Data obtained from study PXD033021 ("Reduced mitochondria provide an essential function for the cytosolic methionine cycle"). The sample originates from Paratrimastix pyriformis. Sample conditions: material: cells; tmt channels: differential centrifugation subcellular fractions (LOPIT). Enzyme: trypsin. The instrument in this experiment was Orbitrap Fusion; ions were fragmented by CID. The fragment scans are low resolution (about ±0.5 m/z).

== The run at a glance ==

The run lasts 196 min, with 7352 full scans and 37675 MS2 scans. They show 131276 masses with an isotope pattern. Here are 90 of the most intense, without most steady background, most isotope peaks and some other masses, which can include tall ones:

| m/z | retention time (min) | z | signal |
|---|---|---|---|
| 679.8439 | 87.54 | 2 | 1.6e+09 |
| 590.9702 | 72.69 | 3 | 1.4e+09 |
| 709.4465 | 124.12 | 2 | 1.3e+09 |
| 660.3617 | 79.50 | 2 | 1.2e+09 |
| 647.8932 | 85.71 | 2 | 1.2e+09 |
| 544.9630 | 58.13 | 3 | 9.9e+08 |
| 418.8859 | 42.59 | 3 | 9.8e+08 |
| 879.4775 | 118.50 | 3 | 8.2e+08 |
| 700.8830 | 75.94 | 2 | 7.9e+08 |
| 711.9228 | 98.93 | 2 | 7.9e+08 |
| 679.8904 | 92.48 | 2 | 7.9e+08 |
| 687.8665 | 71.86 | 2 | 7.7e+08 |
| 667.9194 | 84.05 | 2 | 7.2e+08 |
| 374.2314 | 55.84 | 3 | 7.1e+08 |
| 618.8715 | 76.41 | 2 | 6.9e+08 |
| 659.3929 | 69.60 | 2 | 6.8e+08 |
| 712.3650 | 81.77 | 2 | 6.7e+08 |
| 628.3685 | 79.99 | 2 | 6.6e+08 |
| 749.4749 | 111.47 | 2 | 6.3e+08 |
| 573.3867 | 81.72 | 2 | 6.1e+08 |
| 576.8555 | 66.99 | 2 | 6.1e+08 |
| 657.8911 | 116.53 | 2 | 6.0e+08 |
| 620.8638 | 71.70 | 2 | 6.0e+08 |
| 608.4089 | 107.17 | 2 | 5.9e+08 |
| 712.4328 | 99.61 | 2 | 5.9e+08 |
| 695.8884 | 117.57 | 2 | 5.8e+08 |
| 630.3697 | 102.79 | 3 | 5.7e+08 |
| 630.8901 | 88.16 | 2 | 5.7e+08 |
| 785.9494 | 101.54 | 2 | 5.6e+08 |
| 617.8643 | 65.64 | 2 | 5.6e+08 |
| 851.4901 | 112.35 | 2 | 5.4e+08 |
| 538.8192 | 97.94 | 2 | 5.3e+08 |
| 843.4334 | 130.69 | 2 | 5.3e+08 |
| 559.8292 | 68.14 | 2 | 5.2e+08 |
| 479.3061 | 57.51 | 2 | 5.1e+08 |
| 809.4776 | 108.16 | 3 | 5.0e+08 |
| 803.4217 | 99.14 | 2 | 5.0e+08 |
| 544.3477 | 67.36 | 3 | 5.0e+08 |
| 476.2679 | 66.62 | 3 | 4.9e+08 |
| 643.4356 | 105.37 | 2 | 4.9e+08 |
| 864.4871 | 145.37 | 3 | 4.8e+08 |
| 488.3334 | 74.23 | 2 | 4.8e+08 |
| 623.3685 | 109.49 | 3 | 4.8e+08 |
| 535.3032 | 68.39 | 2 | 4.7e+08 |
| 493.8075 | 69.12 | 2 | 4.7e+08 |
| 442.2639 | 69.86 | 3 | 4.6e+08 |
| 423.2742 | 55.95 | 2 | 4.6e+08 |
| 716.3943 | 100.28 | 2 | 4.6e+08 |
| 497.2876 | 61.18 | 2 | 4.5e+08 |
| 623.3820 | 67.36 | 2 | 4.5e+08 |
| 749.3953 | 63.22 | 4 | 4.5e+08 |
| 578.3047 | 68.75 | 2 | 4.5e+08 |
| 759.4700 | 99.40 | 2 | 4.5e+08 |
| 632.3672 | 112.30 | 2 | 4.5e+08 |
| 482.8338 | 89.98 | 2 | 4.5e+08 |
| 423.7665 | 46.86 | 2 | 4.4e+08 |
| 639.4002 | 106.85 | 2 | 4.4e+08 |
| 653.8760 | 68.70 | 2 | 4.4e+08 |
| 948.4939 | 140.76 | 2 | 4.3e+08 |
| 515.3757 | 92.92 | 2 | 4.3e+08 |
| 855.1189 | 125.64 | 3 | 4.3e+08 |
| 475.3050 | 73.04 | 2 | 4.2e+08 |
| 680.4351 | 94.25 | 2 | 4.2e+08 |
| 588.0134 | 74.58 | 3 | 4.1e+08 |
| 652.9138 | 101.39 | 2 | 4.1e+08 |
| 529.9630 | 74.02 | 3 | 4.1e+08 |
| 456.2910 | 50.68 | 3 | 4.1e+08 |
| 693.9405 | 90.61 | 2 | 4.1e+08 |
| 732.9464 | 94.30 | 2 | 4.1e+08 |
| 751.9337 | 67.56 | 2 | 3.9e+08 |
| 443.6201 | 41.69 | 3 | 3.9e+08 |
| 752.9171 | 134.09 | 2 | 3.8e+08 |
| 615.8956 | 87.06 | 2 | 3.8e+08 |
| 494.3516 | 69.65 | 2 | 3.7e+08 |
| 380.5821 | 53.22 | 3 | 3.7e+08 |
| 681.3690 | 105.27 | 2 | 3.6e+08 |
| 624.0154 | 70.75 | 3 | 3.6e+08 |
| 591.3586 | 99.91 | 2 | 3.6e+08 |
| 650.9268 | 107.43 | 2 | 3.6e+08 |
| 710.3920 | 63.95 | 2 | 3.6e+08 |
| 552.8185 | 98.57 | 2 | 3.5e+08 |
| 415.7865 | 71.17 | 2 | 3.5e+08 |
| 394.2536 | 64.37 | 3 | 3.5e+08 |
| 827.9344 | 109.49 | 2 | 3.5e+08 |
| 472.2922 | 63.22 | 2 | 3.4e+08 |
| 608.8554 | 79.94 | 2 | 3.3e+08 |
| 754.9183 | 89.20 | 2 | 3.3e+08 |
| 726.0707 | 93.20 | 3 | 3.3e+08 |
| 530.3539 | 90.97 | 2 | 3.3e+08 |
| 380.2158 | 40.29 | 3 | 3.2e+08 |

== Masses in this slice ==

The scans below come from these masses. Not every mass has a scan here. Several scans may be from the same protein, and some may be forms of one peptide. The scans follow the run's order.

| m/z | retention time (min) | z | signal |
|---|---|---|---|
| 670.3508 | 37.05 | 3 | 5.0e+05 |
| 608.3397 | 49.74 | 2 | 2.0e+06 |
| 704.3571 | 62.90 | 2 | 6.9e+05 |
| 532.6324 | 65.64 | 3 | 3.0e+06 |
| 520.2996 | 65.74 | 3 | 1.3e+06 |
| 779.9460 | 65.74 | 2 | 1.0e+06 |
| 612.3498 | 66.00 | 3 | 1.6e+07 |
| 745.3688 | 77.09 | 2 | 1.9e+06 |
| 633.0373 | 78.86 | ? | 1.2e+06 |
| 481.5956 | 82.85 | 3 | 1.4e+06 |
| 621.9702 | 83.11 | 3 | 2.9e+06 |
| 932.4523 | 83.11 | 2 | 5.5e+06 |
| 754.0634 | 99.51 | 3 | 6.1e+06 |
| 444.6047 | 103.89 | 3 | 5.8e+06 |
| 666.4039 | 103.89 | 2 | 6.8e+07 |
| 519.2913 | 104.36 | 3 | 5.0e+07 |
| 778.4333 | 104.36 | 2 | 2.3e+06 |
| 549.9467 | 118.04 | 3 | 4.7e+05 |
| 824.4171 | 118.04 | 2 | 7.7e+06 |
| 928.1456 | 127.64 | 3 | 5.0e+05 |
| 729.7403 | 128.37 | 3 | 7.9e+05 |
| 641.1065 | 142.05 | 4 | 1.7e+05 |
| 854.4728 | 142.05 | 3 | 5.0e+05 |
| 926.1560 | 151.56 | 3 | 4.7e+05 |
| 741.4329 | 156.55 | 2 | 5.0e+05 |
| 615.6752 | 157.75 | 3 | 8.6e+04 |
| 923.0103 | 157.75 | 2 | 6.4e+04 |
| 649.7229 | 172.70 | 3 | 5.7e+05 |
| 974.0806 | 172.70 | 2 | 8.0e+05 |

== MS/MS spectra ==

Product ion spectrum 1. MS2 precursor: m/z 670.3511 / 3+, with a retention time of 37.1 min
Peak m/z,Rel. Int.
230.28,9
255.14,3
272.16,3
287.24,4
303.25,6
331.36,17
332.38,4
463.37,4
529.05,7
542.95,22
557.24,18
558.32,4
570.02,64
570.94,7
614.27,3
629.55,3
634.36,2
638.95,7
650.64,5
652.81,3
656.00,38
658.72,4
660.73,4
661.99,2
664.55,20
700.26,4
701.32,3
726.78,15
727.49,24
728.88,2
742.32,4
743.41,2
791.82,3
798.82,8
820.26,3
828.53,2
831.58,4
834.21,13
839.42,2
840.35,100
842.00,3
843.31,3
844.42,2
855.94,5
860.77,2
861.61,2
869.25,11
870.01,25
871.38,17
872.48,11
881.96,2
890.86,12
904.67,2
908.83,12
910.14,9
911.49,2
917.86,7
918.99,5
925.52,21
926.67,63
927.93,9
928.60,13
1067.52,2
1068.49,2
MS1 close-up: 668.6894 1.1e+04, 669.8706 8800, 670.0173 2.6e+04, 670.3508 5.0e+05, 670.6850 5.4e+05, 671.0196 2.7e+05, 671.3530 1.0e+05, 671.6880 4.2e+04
Leading candidate: [TMT6plex]-TPEGQEGRPQASQAAPR (secure)
Source protein: Uncharacterized protein (PAPYR_7329, A0ABQ8UD91)
Fragment assignments: 272.16 is y2, 629.55 is y6, 700.26 is y7, 828.53 is y8, 925.52 is y9, 463.37 is y9^2+, 570.02 is y11^2+, 634.36 is y12^2+, 726.78 is y14^2+, 840.35 is y16^2+, 331.36 is b1, 557.24 is b3, 614.27 is b4, 742.32 is b5, 871.38 is b6, 928.60 is b7, 542.95 is b8^2+, 834.21 is b14^2+, 869.25 is b15^2+, 255.14 is y2-17, 911.49 is b7-17, 303.25 is a1, 664.55 is precursor-18^3+, 558.32 is b3 13C, 872.48 is b6 13C

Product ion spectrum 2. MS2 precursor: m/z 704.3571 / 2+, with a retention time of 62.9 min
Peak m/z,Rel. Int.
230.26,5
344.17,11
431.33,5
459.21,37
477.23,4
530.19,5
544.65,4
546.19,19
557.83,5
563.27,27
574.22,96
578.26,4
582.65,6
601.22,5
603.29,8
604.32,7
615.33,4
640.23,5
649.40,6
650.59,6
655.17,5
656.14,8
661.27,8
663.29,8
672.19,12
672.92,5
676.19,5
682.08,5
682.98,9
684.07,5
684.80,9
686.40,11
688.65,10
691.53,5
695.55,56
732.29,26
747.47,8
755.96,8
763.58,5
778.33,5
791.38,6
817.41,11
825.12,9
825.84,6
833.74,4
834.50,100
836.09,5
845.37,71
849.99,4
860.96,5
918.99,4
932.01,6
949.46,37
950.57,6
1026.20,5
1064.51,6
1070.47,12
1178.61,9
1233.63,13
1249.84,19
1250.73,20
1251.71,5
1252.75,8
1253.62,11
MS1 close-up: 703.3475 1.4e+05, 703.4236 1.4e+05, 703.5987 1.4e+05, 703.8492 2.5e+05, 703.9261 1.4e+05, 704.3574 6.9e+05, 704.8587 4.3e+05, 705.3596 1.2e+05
Leading candidate: [TMT6plex]-NDDSALPQYR (secure)
Source protein: Uncharacterized protein (PAPYR_7329, A0ABQ8UD91)
Fragment assignments: 563.27 is y4, 747.47 is y6, 834.50 is y7, 949.46 is y8, 1064.51 is y9, 344.17 is b1, 459.21 is b2, 574.22 is b3, 661.27 is b4, 732.29 is b5, 845.37 is b6, 1070.47 is b8, 1233.63 is b9, 431.33 is a2, 546.19 is a3 or y4-17, 817.41 is y7-17 or a6, 695.55 is precursor-18^2+, 950.57 is y8 13C

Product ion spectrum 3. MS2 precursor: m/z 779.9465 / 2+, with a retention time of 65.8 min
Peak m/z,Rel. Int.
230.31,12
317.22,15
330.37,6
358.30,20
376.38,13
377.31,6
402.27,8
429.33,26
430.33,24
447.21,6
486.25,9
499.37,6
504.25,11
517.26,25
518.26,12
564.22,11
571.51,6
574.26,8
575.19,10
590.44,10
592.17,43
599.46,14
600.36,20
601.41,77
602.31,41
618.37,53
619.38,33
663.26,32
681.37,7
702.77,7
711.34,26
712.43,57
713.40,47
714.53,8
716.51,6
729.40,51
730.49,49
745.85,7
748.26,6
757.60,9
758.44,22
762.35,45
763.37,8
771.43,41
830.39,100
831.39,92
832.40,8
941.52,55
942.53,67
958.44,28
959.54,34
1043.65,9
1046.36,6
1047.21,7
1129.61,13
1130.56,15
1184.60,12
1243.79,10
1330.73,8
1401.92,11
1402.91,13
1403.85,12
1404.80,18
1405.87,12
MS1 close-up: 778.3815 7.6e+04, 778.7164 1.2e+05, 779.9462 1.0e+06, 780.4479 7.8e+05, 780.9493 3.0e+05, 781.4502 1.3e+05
Leading candidate: [TMT6plex]-SLSTPDQPGAK[TMT6plex] (secure)
Source protein: Spindle assembly abnormal protein 6 (PAPYR_1052, A0ABQ8UTF6)
Fragment assignments: 376.38 is y1, 447.21 is y2, 504.25 is y3, 601.41 is y4, 729.40 is y5, 941.52 is y7, 1129.61 is y9, 317.22 is b1, 517.26 is b3, 618.37 is b4, 830.39 is b6, 958.44 is b7, 358.30 is y1-18, 429.33 is y2-18, 486.25 is y3-18, 712.43 is y5-17, 499.37 is b3-18, 600.36 is b4-18, 402.27 is a2, 590.44 is a4, 602.31 is y4 13C

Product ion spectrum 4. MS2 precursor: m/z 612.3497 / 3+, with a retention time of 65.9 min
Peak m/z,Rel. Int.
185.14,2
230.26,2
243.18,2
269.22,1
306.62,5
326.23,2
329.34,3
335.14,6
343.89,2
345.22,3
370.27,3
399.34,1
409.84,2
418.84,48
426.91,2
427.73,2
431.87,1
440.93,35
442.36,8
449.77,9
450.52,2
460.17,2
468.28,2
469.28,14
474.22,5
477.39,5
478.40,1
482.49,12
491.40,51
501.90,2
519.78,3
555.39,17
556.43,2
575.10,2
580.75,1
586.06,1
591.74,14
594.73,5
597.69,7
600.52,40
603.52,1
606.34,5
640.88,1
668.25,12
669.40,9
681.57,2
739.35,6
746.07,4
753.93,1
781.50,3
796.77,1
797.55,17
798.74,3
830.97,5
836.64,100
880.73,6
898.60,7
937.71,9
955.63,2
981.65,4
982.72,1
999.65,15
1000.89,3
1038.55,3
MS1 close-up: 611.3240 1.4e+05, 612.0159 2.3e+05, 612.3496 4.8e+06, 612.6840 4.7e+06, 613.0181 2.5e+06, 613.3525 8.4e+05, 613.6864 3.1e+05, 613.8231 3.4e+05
Leading candidate: [TMT6plex]-VLIGGQTTPAGHEAVR (secure)
Source protein: UDP-glucose 6-dehydrogenase (PAPYR_8989, A0ABQ8U9G9)
Fragment assignments: 345.22 is y3, 474.22 is y4, 668.25 is y6, 739.35 is y7, 370.27 is y7^2+, 836.64 is y8, 418.84 is y8^2+, 937.71 is y9, 469.28 is y9^2+, 1038.55 is y10, 519.78 is y10^2+, 329.34 is b1, 442.36 is b2, 555.39 is b3, 797.55 is b6, 898.60 is b7, 449.77 is b7^2+, 999.65 is b8, 746.07 is b13^2+, 781.50 is b14^2+, 830.97 is b15^2+, 880.73 is b7-18, 981.65 is b8-18, 491.40 is b8-18^2+, 556.43 is b3 13C, 798.74 is b6 13C, 982.72 is b8-18 13C

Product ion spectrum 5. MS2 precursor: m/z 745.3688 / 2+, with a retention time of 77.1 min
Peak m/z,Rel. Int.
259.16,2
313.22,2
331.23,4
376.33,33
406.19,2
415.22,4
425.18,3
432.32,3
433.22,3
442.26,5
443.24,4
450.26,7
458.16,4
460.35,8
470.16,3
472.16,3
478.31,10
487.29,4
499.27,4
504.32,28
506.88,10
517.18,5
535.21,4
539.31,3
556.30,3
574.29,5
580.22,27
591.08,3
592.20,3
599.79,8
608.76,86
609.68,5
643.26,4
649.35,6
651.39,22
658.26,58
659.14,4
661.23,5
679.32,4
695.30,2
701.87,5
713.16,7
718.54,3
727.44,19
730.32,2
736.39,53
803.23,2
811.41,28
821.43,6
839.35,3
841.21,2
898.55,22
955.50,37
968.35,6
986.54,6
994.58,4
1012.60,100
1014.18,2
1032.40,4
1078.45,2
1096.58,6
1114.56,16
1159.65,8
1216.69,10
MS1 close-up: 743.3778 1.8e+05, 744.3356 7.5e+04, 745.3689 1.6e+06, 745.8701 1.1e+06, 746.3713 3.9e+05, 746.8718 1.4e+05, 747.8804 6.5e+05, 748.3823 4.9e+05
Leading candidate: SSVGFGGSC[Carbamidomethyl]FQK[TMT6plex] (secure)
Source protein: UDP-glucose 6-dehydrogenase (PAPYR_8989, A0ABQ8U9G9)
Fragment assignments: 376.33 is y1, 504.32 is y2, 651.39 is y3, 811.41 is y4, 898.55 is y5, 955.50 is y6, 1012.60 is y7, 506.88 is y7^2+, 1159.65 is y8, 580.22 is y8^2+, 1216.69 is y9, 608.76 is y9^2+, 658.26 is y10^2+, 331.23 is b4, 478.31 is b5, 679.32 is b8, 839.35 is b9, 986.54 is b10, 1114.56 is b11, 487.29 is y2-17, 994.58 is y7-18, 313.22 is b4-18, 460.35 is b5-18, 574.29 is b7-18, 821.43 is b9-18, 1096.58 is b11-18, 450.26 is a5, 736.39 is precursor-18^2+

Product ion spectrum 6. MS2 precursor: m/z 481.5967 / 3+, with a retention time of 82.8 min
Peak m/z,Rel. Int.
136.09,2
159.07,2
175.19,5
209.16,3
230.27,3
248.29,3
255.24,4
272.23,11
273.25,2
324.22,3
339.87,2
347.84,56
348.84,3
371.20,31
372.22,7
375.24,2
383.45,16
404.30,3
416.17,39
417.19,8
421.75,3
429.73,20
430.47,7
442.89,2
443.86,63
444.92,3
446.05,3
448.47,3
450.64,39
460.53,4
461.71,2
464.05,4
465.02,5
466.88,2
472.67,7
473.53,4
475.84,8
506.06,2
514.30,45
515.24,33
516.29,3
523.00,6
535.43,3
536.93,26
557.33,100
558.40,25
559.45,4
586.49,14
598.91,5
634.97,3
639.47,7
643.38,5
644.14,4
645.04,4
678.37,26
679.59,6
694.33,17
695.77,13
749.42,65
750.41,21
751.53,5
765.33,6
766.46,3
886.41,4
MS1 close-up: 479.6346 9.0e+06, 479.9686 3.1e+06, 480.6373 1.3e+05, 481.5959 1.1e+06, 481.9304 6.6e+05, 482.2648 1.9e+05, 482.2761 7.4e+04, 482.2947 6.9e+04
Leading candidate: [TMT6plex]-ADVYAHWVPR (secure)
Source protein: UDP-glucose 6-dehydrogenase (PAPYR_8989, A0ABQ8U9G9)
Fragment assignments: 175.19 is y1, 272.23 is y2, 371.20 is y3, 557.33 is y4, 694.33 is y5, 347.84 is y5^2+, 765.33 is y6, 383.45 is y6^2+, 514.30 is y8^2+, 416.17 is b2, 678.37 is b4, 749.42 is b5, 886.41 is b6, 443.86 is b6^2+, 536.93 is b7^2+, 586.49 is b8^2+, 634.97 is b9^2+, 136.09 is Y immonium, 159.07 is W immonium, 372.22 is y3 13C, 417.19 is b2 13C, 558.40 is y4 13C, 750.41 is b5 13C, 766.46 is y6 13C

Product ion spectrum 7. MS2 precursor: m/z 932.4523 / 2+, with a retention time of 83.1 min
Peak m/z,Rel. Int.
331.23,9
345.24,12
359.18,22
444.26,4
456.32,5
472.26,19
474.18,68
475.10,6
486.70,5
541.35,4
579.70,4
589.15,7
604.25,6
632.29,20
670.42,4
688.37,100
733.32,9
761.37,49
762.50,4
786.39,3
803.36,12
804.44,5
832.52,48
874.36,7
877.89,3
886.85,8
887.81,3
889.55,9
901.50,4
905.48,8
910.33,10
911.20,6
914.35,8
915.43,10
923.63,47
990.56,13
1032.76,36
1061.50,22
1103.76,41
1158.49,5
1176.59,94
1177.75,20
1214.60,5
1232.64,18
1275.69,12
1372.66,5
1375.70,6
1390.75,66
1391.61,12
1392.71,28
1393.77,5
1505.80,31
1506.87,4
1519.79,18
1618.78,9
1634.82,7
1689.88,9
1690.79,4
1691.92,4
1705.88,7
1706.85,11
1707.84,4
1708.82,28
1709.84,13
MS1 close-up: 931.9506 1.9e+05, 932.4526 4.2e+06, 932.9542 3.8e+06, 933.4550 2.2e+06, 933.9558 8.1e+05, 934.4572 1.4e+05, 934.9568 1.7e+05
Leading candidate: [TMT6plex]-ELC[Carbamidomethyl]EATGADVDEVAR (secure)
Source protein: UDP-glucose 6-dehydrogenase (PAPYR_8989, A0ABQ8U9G9)
Fragment assignments: 345.24 is y3, 474.18 is y4, 688.37 is y6, 803.36 is y7, 874.36 is y8, 1032.76 is y10, 1103.76 is y11, 1232.64 is y12, 1392.71 is y13, 1505.80 is y14, 359.18 is b1, 472.26 is b2, 632.29 is b3, 761.37 is b4, 832.52 is b5, 990.56 is b7, 1061.50 is b8, 1176.59 is b9, 1275.69 is b10, 1390.75 is b11, 1519.79 is b12, 1618.78 is b13, 1689.88 is b14, 456.32 is y4-18, 670.42 is y6-18, 786.39 is y7-17, 914.35 is y9-17, 1214.60 is y12-18, 1375.70 is y13-17, 915.43 is b6-18, 1158.49 is b9-18, 1372.66 is b11-18, 331.23 is a1, 444.26 is a2, 604.25 is a3, 733.32 is a4, 905.48 is a6, 923.63 is precursor-18^2+, 475.10 is y4 13C, 762.50 is b4 13C, 1177.75 is b9 13C, 1391.61 is b11 13C, 1393.77 is y13 13C, 1506.87 is y14 13C, 1690.79 is b14 13C

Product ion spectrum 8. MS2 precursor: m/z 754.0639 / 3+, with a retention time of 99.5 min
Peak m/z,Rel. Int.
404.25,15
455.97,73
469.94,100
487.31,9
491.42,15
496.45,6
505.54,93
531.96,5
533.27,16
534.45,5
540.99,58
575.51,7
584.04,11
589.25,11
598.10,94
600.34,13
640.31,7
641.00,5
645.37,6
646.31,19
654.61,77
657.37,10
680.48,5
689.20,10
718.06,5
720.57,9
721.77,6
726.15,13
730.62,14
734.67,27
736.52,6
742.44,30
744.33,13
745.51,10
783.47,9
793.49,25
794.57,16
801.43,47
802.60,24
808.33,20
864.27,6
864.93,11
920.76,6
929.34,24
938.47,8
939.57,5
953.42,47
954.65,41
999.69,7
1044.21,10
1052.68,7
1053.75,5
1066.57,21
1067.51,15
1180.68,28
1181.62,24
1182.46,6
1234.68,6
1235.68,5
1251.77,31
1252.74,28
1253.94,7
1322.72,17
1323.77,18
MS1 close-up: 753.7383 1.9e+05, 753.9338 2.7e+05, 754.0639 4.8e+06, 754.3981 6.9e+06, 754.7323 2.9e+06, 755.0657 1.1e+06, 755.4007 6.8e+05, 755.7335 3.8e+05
Leading candidate: [TMT6plex]-TVGIGSGHAANLC[Carbamidomethyl]FLESAAR (secure)
Source protein: UDP-glucose 6-dehydrogenase (PAPYR_8989, A0ABQ8U9G9)
Fragment assignments: 404.25 is y4, 533.27 is y5, 646.31 is y6, 793.49 is y7, 953.42 is y8, 1066.57 is y9, 1180.68 is y10, 1251.77 is y11, 1322.72 is y12, 730.62 is y13^2+, 487.31 is b3, 600.34 is b4, 657.37 is b5, 744.33 is b6, 801.43 is b7, 938.47 is b8, 469.94 is b8^2+, 505.54 is b9^2+, 540.99 is b10^2+, 598.10 is b11^2+, 654.61 is b12^2+, 734.67 is b13^2+, 808.33 is b14^2+, 864.93 is b15^2+, 929.34 is b16^2+, 1234.68 is y11-17, 783.47 is b7-18, 531.96 is b10-18^2+, 645.37 is b12-18^2+, 534.45 is y5 13C, 794.57 is y7 13C, 939.57 is b8 13C, 1067.51 is y9 13C, 1181.62 is y10 13C, 1235.68 is y11-17 13C, 1252.74 is y11 13C

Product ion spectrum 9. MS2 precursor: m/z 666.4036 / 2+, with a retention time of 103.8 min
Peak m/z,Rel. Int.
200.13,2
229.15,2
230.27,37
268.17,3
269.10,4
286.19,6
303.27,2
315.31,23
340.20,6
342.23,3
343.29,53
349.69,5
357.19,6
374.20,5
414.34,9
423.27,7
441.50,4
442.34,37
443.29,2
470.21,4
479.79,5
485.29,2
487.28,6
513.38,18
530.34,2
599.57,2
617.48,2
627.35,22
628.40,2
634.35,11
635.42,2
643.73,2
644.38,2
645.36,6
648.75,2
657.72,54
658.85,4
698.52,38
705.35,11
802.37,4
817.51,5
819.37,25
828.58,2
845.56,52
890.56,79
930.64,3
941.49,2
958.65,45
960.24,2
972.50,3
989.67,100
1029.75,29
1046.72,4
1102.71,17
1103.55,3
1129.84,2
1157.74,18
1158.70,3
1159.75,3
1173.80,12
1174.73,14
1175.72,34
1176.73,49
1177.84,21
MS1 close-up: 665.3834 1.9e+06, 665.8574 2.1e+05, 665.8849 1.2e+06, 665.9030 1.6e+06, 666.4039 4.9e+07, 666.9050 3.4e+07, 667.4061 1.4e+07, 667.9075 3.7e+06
Leading candidate: [TMT6plex]-LVANAFLAQR (secure)
Source protein: UDP-glucose 6-dehydrogenase (PAPYR_8989, A0ABQ8U9G9)
Fragment assignments: 303.27 is y2, 374.20 is y3, 487.28 is y4, 634.35 is y5, 705.35 is y6, 819.37 is y7, 890.56 is y8, 989.67 is y9, 343.29 is b1, 442.34 is b2, 513.38 is b3, 627.35 is b4, 698.52 is b5, 845.56 is b6, 958.65 is b7, 1029.75 is b8, 1157.74 is b9, 286.19 is y2-17, 357.19 is y3-17, 470.21 is y4-17, 802.37 is y7-17, 972.50 is y9-17, 828.58 is b6-17, 315.31 is a1, 414.34 is a2, 817.51 is a6, 930.64 is a7, 657.72 is precursor-18^2+, 443.29 is b2 13C, 628.40 is b4 13C, 635.42 is y5 13C, 1158.70 is b9 13C

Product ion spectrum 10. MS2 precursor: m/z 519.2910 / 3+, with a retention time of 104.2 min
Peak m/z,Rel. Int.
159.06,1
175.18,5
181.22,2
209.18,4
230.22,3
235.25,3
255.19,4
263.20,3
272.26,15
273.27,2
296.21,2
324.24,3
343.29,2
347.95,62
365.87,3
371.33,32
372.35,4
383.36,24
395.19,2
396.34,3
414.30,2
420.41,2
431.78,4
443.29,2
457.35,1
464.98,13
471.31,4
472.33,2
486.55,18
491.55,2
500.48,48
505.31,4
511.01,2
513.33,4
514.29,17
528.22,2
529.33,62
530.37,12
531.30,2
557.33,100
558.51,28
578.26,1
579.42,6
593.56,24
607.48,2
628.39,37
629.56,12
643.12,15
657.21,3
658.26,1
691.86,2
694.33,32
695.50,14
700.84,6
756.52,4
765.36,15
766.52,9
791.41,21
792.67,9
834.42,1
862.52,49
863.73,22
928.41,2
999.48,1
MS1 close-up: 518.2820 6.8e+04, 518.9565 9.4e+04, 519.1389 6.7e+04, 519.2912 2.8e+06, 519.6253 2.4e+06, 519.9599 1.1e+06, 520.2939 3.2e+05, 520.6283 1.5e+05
Against scan 6, this peptide measures about 113.08 Da heavier. Recurring here: scan 6's y2, y3, y4, y5, y5^2+, y6, y6^2+ and y8^2+. Moved by the same mass, divided by the ion's charge: that scan's b2 to 529.33 (b3 here), b4 to 791.41 (b5 here), b5 to 862.52 (b6 here), b6^2+ to 500.48 (b7^2+ here), b7^2+ to 593.56 (b8^2+ here).
Leading candidate: [TMT6plex]-LADVYAHWVPR (secure)
Source protein: UDP-glucose 6-dehydrogenase (PAPYR_8989, A0ABQ8U9G9)
Fragment assignments: 175.18 is y1, 272.26 is y2, 371.33 is y3, 557.33 is y4, 694.33 is y5, 347.95 is y5^2+, 765.36 is y6, 383.36 is y6^2+, 928.41 is y7, 464.98 is y7^2+, 514.29 is y8^2+, 343.29 is b1, 414.30 is b2, 529.33 is b3, 628.39 is b4, 791.41 is b5, 862.52 is b6, 431.78 is b6^2+, 500.48 is b7^2+, 593.56 is b8^2+, 643.12 is b9^2+, 255.19 is y2-17, 513.33 is precursor-18^3+, 159.06 is W immonium, 372.35 is y3 13C, 530.37 is b3 13C, 558.51 is y4 13C, 629.56 is b4 13C, 695.50 is y5 13C, 766.52 is y6 13C

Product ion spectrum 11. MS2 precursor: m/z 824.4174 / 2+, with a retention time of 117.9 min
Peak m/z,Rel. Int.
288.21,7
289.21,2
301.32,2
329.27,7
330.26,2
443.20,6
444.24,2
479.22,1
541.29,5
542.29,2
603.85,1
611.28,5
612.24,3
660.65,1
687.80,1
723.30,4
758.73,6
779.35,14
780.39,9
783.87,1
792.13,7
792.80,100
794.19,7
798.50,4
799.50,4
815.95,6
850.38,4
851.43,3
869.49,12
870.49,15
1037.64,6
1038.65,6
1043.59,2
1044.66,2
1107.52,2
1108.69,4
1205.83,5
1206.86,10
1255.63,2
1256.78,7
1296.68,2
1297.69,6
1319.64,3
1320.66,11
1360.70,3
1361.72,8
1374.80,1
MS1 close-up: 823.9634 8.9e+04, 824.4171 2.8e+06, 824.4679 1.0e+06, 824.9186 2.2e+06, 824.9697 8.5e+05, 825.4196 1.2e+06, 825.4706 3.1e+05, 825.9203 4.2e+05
Leading candidate: [TMT6plex]-VPDELM[Oxidation]WEDLR (probable)
Source protein: UDP-glucose 6-dehydrogenase (PAPYR_8989, A0ABQ8U9G9)
Fragment assignments: 288.21 is y2, 1319.64 is y10, 329.27 is b1, 541.29 is b3, 1360.70 is b9, 301.32 is a1, 542.29 is b3 13C

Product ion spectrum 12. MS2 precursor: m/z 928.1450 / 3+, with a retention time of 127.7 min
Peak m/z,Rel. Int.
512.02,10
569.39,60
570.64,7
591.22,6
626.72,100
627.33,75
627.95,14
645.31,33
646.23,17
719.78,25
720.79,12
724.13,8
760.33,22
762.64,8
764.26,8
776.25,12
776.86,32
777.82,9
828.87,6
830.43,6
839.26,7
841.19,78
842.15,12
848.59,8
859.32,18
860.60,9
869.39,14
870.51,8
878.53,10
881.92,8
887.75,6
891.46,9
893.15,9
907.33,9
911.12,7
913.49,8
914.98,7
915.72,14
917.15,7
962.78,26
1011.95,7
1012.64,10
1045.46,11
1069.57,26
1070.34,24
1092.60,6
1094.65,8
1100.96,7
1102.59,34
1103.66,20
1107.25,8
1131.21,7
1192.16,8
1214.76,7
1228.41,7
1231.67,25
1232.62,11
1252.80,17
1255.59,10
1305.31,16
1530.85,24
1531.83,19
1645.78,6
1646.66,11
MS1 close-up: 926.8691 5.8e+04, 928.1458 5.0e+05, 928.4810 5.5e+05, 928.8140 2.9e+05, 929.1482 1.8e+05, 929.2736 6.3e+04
Leading candidate: [TMT6plex]-VVRPELVDDWLEGDAVDNEQVR (secure)
Source protein: Peptidyl-prolyl cis-trans isomerase H (PAPYR_7000, A0ABQ8UFH8)
Fragment assignments: 645.31 is y5, 760.33 is y6, 859.32 is y7, 1045.46 is y9, 1102.59 is y10, 1231.67 is y11, 1530.85 is y13, 1645.78 is y14, 512.02 is b7^2+, 569.39 is b8^2+, 1252.80 is b9, 626.72 is b9^2+, 776.86 is b11^2+, 841.19 is b12^2+, 869.39 is b13^2+, 962.78 is b15^2+, 1011.95 is b16^2+, 1069.57 is b17^2+, 1255.59 is b20^2+, 913.49 is y8-17, 860.60 is b13-18^2+, 646.23 is y5 13C, 1103.66 is y10 13C, 1232.62 is y11 13C, 1531.83 is y13 13C

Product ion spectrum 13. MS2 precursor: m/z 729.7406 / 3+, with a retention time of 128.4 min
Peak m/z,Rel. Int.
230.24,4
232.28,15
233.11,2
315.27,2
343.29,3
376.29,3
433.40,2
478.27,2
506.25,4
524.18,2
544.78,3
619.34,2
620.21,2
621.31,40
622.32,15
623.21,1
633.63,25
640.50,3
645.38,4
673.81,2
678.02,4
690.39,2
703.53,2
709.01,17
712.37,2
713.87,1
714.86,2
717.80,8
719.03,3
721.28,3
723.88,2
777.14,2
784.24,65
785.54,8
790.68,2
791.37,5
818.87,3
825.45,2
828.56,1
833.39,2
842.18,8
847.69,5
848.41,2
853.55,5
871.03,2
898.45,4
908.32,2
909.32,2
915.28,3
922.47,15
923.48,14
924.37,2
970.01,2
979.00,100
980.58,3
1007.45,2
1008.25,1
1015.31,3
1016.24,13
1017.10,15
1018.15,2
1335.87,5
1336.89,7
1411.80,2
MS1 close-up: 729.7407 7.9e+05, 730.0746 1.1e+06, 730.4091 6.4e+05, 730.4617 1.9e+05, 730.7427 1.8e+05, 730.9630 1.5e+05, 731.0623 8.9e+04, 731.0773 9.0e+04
Leading candidate: [TMT6plex]-IYN[Deamidated]GMVK[TMT6plex]PAFIFDGR (secure)
Source protein: a variant or close relative of UDP-glucose 6-dehydrogenase (PAPYR_8989, A0ABQ8U9G9)
Fragment assignments: 232.28 is y2, 825.45 is y7, 922.47 is y8, 640.50 is y9^2+, 690.39 is y10^2+, 784.24 is y12^2+, 343.29 is b1, 506.25 is b2, 621.31 is b3, 908.32 is b6, 633.63 is b7^2+, 847.69 is b11^2+, 979.00 is b13^2+, 791.37 is b5-18, 315.27 is a1, 622.32 is b3 13C

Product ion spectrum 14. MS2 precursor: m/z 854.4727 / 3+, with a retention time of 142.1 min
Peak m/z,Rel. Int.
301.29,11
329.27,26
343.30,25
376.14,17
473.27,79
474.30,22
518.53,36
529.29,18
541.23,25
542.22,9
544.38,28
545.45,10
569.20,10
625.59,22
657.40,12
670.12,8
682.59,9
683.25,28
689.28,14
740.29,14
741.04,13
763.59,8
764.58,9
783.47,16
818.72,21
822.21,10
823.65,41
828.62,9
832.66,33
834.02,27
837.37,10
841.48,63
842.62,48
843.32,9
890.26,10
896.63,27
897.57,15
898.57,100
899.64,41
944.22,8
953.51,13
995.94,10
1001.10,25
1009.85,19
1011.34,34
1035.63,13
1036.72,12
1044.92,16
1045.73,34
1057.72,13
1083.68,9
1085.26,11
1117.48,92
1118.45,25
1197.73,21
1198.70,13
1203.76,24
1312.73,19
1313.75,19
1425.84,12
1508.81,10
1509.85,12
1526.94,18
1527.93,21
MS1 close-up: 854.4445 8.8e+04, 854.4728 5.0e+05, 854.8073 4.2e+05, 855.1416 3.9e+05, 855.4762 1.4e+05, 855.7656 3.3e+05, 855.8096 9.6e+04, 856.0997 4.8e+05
Leading candidate: [TMT6plex]-VPDELLWDDLTHGPSLAPK[TMT6plex] (secure)
Source protein: a variant or close relative of UDP-glucose 6-dehydrogenase (PAPYR_8989, A0ABQ8U9G9)
Fragment assignments: 376.14 is y1, 473.27 is y2, 544.38 is y3, 657.40 is y4, 841.48 is y6, 898.57 is y7, 1035.63 is y8, 518.53 is y8^2+, 569.20 is y9^2+, 625.59 is y10^2+, 683.25 is y11^2+, 740.29 is y12^2+, 890.26 is y14^2+, 1011.34 is y16^2+, 1117.48 is y18^2+, 329.27 is b1, 541.23 is b3, 783.47 is b5, 896.63 is b6, 1197.73 is b8, 1312.73 is b9, 1425.84 is b10, 1526.94 is b11, 832.66 is b12^2+, 1009.85 is b16^2+, 1044.92 is b17^2+, 1508.81 is b11-18, 944.22 is b15-18^2+, 301.29 is a1, 474.30 is y2 13C, 542.22 is b3 13C, 545.45 is y3 13C, 897.57 is b6 13C, 899.64 is y7 13C, 1198.70 is b8 13C, 1313.75 is b9 13C, 1509.85 is b11-18 13C, 1527.93 is b11 13C

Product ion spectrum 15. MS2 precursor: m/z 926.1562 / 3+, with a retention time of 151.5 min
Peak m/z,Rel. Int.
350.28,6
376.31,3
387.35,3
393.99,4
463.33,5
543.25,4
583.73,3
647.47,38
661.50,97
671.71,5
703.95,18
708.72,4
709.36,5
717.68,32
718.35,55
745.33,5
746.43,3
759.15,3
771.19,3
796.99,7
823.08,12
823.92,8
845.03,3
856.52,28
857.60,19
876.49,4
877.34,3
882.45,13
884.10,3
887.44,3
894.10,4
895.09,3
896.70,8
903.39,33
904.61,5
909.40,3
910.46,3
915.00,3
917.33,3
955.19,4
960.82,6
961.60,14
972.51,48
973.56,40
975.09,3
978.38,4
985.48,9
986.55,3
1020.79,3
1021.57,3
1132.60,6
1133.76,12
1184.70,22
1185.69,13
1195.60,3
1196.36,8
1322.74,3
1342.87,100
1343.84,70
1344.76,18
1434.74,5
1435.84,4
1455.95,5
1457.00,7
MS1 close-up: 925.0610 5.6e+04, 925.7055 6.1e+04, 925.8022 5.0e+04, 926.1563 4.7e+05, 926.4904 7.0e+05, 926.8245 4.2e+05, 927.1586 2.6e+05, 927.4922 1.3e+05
Leading candidate: [TMT6plex]-IAQ[Deamidated]WQDPDHLPIFEPGLSDLVR (favoured); or [TMT6plex]-IAQWQ[Deamidated]DPDHLPIFEPGLSDLVR (outside chance)
Source protein: UDP-glucose 6-dehydrogenase (PAPYR_8989, A0ABQ8U9G9)
Fragment assignments for the first candidate: 387.35 is y3, 856.52 is y8, 985.48 is y9, 1132.60 is y10, 1342.87 is y12, 1455.95 is y13, 796.99 is y14^2+, 903.39 is y16^2+, 972.51 is b6, 1184.70 is b8, 661.50 is b9^2+, 1434.74 is b10, 718.35 is b10^2+, 823.08 is b12^2+, 896.70 is b13^2+, 1195.60 is b19^2+, 986.55 is y9 13C, 1185.69 is b8 13C, 1343.84 is y12 13C, 1435.84 is b10 13C

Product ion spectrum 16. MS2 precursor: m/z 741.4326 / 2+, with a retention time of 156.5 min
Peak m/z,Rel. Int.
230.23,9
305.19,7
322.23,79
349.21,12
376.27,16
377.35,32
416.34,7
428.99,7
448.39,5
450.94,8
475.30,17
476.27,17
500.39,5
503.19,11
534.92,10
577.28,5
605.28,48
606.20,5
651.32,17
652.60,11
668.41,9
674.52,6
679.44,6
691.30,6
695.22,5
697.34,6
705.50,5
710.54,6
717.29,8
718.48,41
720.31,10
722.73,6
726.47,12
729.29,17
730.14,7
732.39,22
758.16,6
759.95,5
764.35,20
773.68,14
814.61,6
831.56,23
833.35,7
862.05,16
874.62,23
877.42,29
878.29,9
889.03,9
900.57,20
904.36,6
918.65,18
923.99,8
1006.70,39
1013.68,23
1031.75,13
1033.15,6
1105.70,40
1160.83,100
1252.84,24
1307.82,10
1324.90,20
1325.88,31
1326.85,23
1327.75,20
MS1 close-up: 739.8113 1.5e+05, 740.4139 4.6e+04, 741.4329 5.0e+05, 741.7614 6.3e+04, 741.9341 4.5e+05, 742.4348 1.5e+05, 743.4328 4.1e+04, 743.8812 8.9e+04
Leading candidate: [TMT6plex]-FVELLSLEFR (secure)
Source protein: Spindle assembly abnormal protein 6 (PAPYR_1052, A0ABQ8UTF6)
Fragment assignments: 322.23 is y2, 651.32 is y5, 764.35 is y6, 877.42 is y7, 1006.70 is y8, 1105.70 is y9, 377.35 is b1, 605.28 is b3, 718.48 is b4, 831.56 is b5, 918.65 is b6, 1031.75 is b7, 1160.83 is b8, 1307.82 is b9, 305.19 is y2-17, 900.57 is b6-18, 1013.68 is b7-18, 349.21 is a1, 448.39 is a2, 577.28 is a3, 732.39 is precursor-18^2+, 606.20 is b3 13C, 878.29 is y7 13C

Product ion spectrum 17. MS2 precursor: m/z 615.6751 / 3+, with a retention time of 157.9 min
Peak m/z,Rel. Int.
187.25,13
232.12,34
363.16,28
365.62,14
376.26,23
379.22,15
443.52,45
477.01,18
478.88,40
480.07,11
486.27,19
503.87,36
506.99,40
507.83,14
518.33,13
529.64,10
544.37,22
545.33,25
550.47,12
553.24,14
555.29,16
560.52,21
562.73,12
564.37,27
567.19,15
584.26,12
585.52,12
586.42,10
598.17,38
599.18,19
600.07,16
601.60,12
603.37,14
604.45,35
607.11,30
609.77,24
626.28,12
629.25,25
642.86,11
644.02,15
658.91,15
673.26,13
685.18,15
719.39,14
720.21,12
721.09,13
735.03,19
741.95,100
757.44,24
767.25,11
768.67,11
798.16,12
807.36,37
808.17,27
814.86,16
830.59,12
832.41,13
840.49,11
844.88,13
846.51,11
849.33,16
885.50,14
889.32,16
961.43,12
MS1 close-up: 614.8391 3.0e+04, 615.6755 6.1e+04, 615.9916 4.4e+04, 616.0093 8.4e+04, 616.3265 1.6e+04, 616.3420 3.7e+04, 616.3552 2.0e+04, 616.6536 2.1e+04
Leading candidate: [TMT6plex]-ALETLQAGLDQLMGR (secure)
Source protein: Uncharacterized protein (PAPYR_5792, A0ABQ8UJ11)
Fragment assignments: 232.12 is y2, 363.16 is y3, 604.45 is y5, 719.39 is y6, 832.41 is y7, 889.32 is y8, 601.60 is y11^2+, 757.44 is b5, 885.50 is b6, 443.52 is b6^2+, 478.88 is b7^2+, 506.99 is b8^2+, 741.95 is b12^2+, 807.36 is b13^2+, 626.28 is b4-18, 609.77 is precursor-18^3+

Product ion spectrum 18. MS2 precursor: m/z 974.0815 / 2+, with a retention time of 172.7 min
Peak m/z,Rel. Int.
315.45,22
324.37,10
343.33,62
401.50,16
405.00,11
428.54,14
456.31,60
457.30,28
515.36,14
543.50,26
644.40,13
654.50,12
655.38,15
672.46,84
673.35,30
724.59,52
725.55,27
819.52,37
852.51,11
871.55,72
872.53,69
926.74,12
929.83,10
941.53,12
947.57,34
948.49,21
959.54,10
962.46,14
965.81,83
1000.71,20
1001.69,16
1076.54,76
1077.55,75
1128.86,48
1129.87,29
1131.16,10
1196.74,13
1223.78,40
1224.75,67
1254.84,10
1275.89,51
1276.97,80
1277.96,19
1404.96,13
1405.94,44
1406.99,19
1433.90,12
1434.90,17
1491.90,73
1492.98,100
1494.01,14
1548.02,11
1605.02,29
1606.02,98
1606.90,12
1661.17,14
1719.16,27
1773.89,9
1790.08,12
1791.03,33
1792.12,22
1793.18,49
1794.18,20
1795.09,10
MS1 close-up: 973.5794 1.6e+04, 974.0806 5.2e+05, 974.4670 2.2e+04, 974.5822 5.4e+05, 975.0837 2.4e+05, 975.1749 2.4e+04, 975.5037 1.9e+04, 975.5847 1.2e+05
Leading candidate: [TMT6plex]-LISEFQEFPIILIR (secure)
Source protein: Spindle assembly abnormal protein 6 (PAPYR_1052, A0ABQ8UTF6)
Fragment assignments: 401.50 is y3, 724.59 is y6, 871.55 is y7, 1000.71 is y8, 1128.86 is y9, 1275.89 is y10, 1404.96 is y11, 1491.90 is y12, 1605.02 is y13, 343.33 is b1, 456.31 is b2, 543.50 is b3, 672.46 is b4, 819.52 is b5, 947.57 is b6, 1076.54 is b7, 1223.78 is b8, 1433.90 is b10, 654.50 is b4-18, 315.45 is a1, 428.54 is a2, 515.36 is a3, 644.40 is a4, 673.35 is b4 13C, 725.55 is y6 13C, 948.49 is b6 13C, 1001.69 is y8 13C, 1129.87 is y9 13C

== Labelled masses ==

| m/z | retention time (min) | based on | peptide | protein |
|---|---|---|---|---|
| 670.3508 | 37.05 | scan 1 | [TMT6plex]-TPEGQEGRPQASQAAPR | Uncharacterized protein (A0ABQ8UD91) |
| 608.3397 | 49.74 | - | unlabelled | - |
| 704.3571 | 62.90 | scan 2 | [TMT6plex]-NDDSALPQYR | Uncharacterized protein (A0ABQ8UD91) |
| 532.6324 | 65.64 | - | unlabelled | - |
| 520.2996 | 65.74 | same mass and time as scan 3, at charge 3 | [TMT6plex]-SLSTPDQPGAK[TMT6plex] | Spindle assembly abnormal protein 6 (A0ABQ8UTF6) |
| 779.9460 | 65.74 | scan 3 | [TMT6plex]-SLSTPDQPGAK[TMT6plex] | Spindle assembly abnormal protein 6 (A0ABQ8UTF6) |
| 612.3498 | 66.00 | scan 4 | [TMT6plex]-VLIGGQTTPAGHEAVR | UDP-glucose 6-dehydrogenase (A0ABQ8U9G9) |
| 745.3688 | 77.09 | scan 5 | SSVGFGGSC[Carbamidomethyl]FQK[TMT6plex] | UDP-glucose 6-dehydrogenase (A0ABQ8U9G9) |
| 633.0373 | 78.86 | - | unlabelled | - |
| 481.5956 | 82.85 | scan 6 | [TMT6plex]-ADVYAHWVPR | UDP-glucose 6-dehydrogenase (A0ABQ8U9G9) |
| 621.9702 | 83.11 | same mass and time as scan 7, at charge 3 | [TMT6plex]-ELC[Carbamidomethyl]EATGADVDEVAR | UDP-glucose 6-dehydrogenase (A0ABQ8U9G9) |
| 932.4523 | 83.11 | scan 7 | [TMT6plex]-ELC[Carbamidomethyl]EATGADVDEVAR | UDP-glucose 6-dehydrogenase (A0ABQ8U9G9) |
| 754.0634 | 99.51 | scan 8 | [TMT6plex]-TVGIGSGHAANLC[Carbamidomethyl]FLESAAR | UDP-glucose 6-dehydrogenase (A0ABQ8U9G9) |
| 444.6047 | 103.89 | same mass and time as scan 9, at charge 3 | [TMT6plex]-LVANAFLAQR | UDP-glucose 6-dehydrogenase (A0ABQ8U9G9) |
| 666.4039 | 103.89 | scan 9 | [TMT6plex]-LVANAFLAQR | UDP-glucose 6-dehydrogenase (A0ABQ8U9G9) |
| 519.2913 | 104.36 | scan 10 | [TMT6plex]-LADVYAHWVPR | UDP-glucose 6-dehydrogenase (A0ABQ8U9G9) |
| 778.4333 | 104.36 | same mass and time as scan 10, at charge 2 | [TMT6plex]-LADVYAHWVPR | UDP-glucose 6-dehydrogenase (A0ABQ8U9G9) |
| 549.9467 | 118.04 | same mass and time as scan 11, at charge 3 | [TMT6plex]-VPDELM[Oxidation]WEDLR | UDP-glucose 6-dehydrogenase (A0ABQ8U9G9) |
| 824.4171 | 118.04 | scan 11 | [TMT6plex]-VPDELM[Oxidation]WEDLR | UDP-glucose 6-dehydrogenase (A0ABQ8U9G9) |
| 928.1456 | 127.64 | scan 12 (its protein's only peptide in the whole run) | [TMT6plex]-VVRPELVDDWLEGDAVDNEQVR | Peptidyl-prolyl cis-trans isomerase H (A0ABQ8UFH8) (rests on one peptide) |
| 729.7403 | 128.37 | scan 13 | [TMT6plex]-IYN[Deamidated]GMVK[TMT6plex]PAFIFDGR | a variant or close relative of UDP-glucose 6-dehydrogenase (A0ABQ8U9G9) |
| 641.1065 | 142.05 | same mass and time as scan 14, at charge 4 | [TMT6plex]-VPDELLWDDLTHGPSLAPK[TMT6plex] | a variant or close relative of UDP-glucose 6-dehydrogenase (A0ABQ8U9G9) |
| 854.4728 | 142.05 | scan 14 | [TMT6plex]-VPDELLWDDLTHGPSLAPK[TMT6plex] | a variant or close relative of UDP-glucose 6-dehydrogenase (A0ABQ8U9G9) |
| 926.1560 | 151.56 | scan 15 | [TMT6plex]-IAQ[Deamidated]WQDPDHLPIFEPGLSDLVR (site uncertain) | UDP-glucose 6-dehydrogenase (A0ABQ8U9G9) |
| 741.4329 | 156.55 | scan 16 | [TMT6plex]-FVELLSLEFR | Spindle assembly abnormal protein 6 (A0ABQ8UTF6) |
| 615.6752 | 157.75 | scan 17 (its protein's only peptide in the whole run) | [TMT6plex]-ALETLQAGLDQLMGR | Uncharacterized protein (A0ABQ8UJ11) (rests on one peptide) |
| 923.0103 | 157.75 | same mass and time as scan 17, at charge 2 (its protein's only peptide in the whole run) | [TMT6plex]-ALETLQAGLDQLMGR | Uncharacterized protein (A0ABQ8UJ11) (rests on one peptide) |
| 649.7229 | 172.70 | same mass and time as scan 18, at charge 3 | [TMT6plex]-LISEFQEFPIILIR | Spindle assembly abnormal protein 6 (A0ABQ8UTF6) |
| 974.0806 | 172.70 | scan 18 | [TMT6plex]-LISEFQEFPIILIR | Spindle assembly abnormal protein 6 (A0ABQ8UTF6) |

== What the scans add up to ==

- Scans 1 and 2: 2 peptides of Uncharacterized protein (PAPYR_7329, A0ABQ8UD91). These scans cover residues 50-59 and 332-348 of its 740 residues.
- Scans 3, 16 and 18: 3 peptides of Spindle assembly abnormal protein 6 (PAPYR_1052, A0ABQ8UTF6). These scans cover residues 45-55, 106-119 and 157-166 of its 272 residues.
- Scans 4, 5, 6, 7, 8, 9, 10, 11, 13, 14 and 15: 11 peptides of UDP-glucose 6-dehydrogenase (PAPYR_8989, A0ABQ8U9G9) or of its close relatives.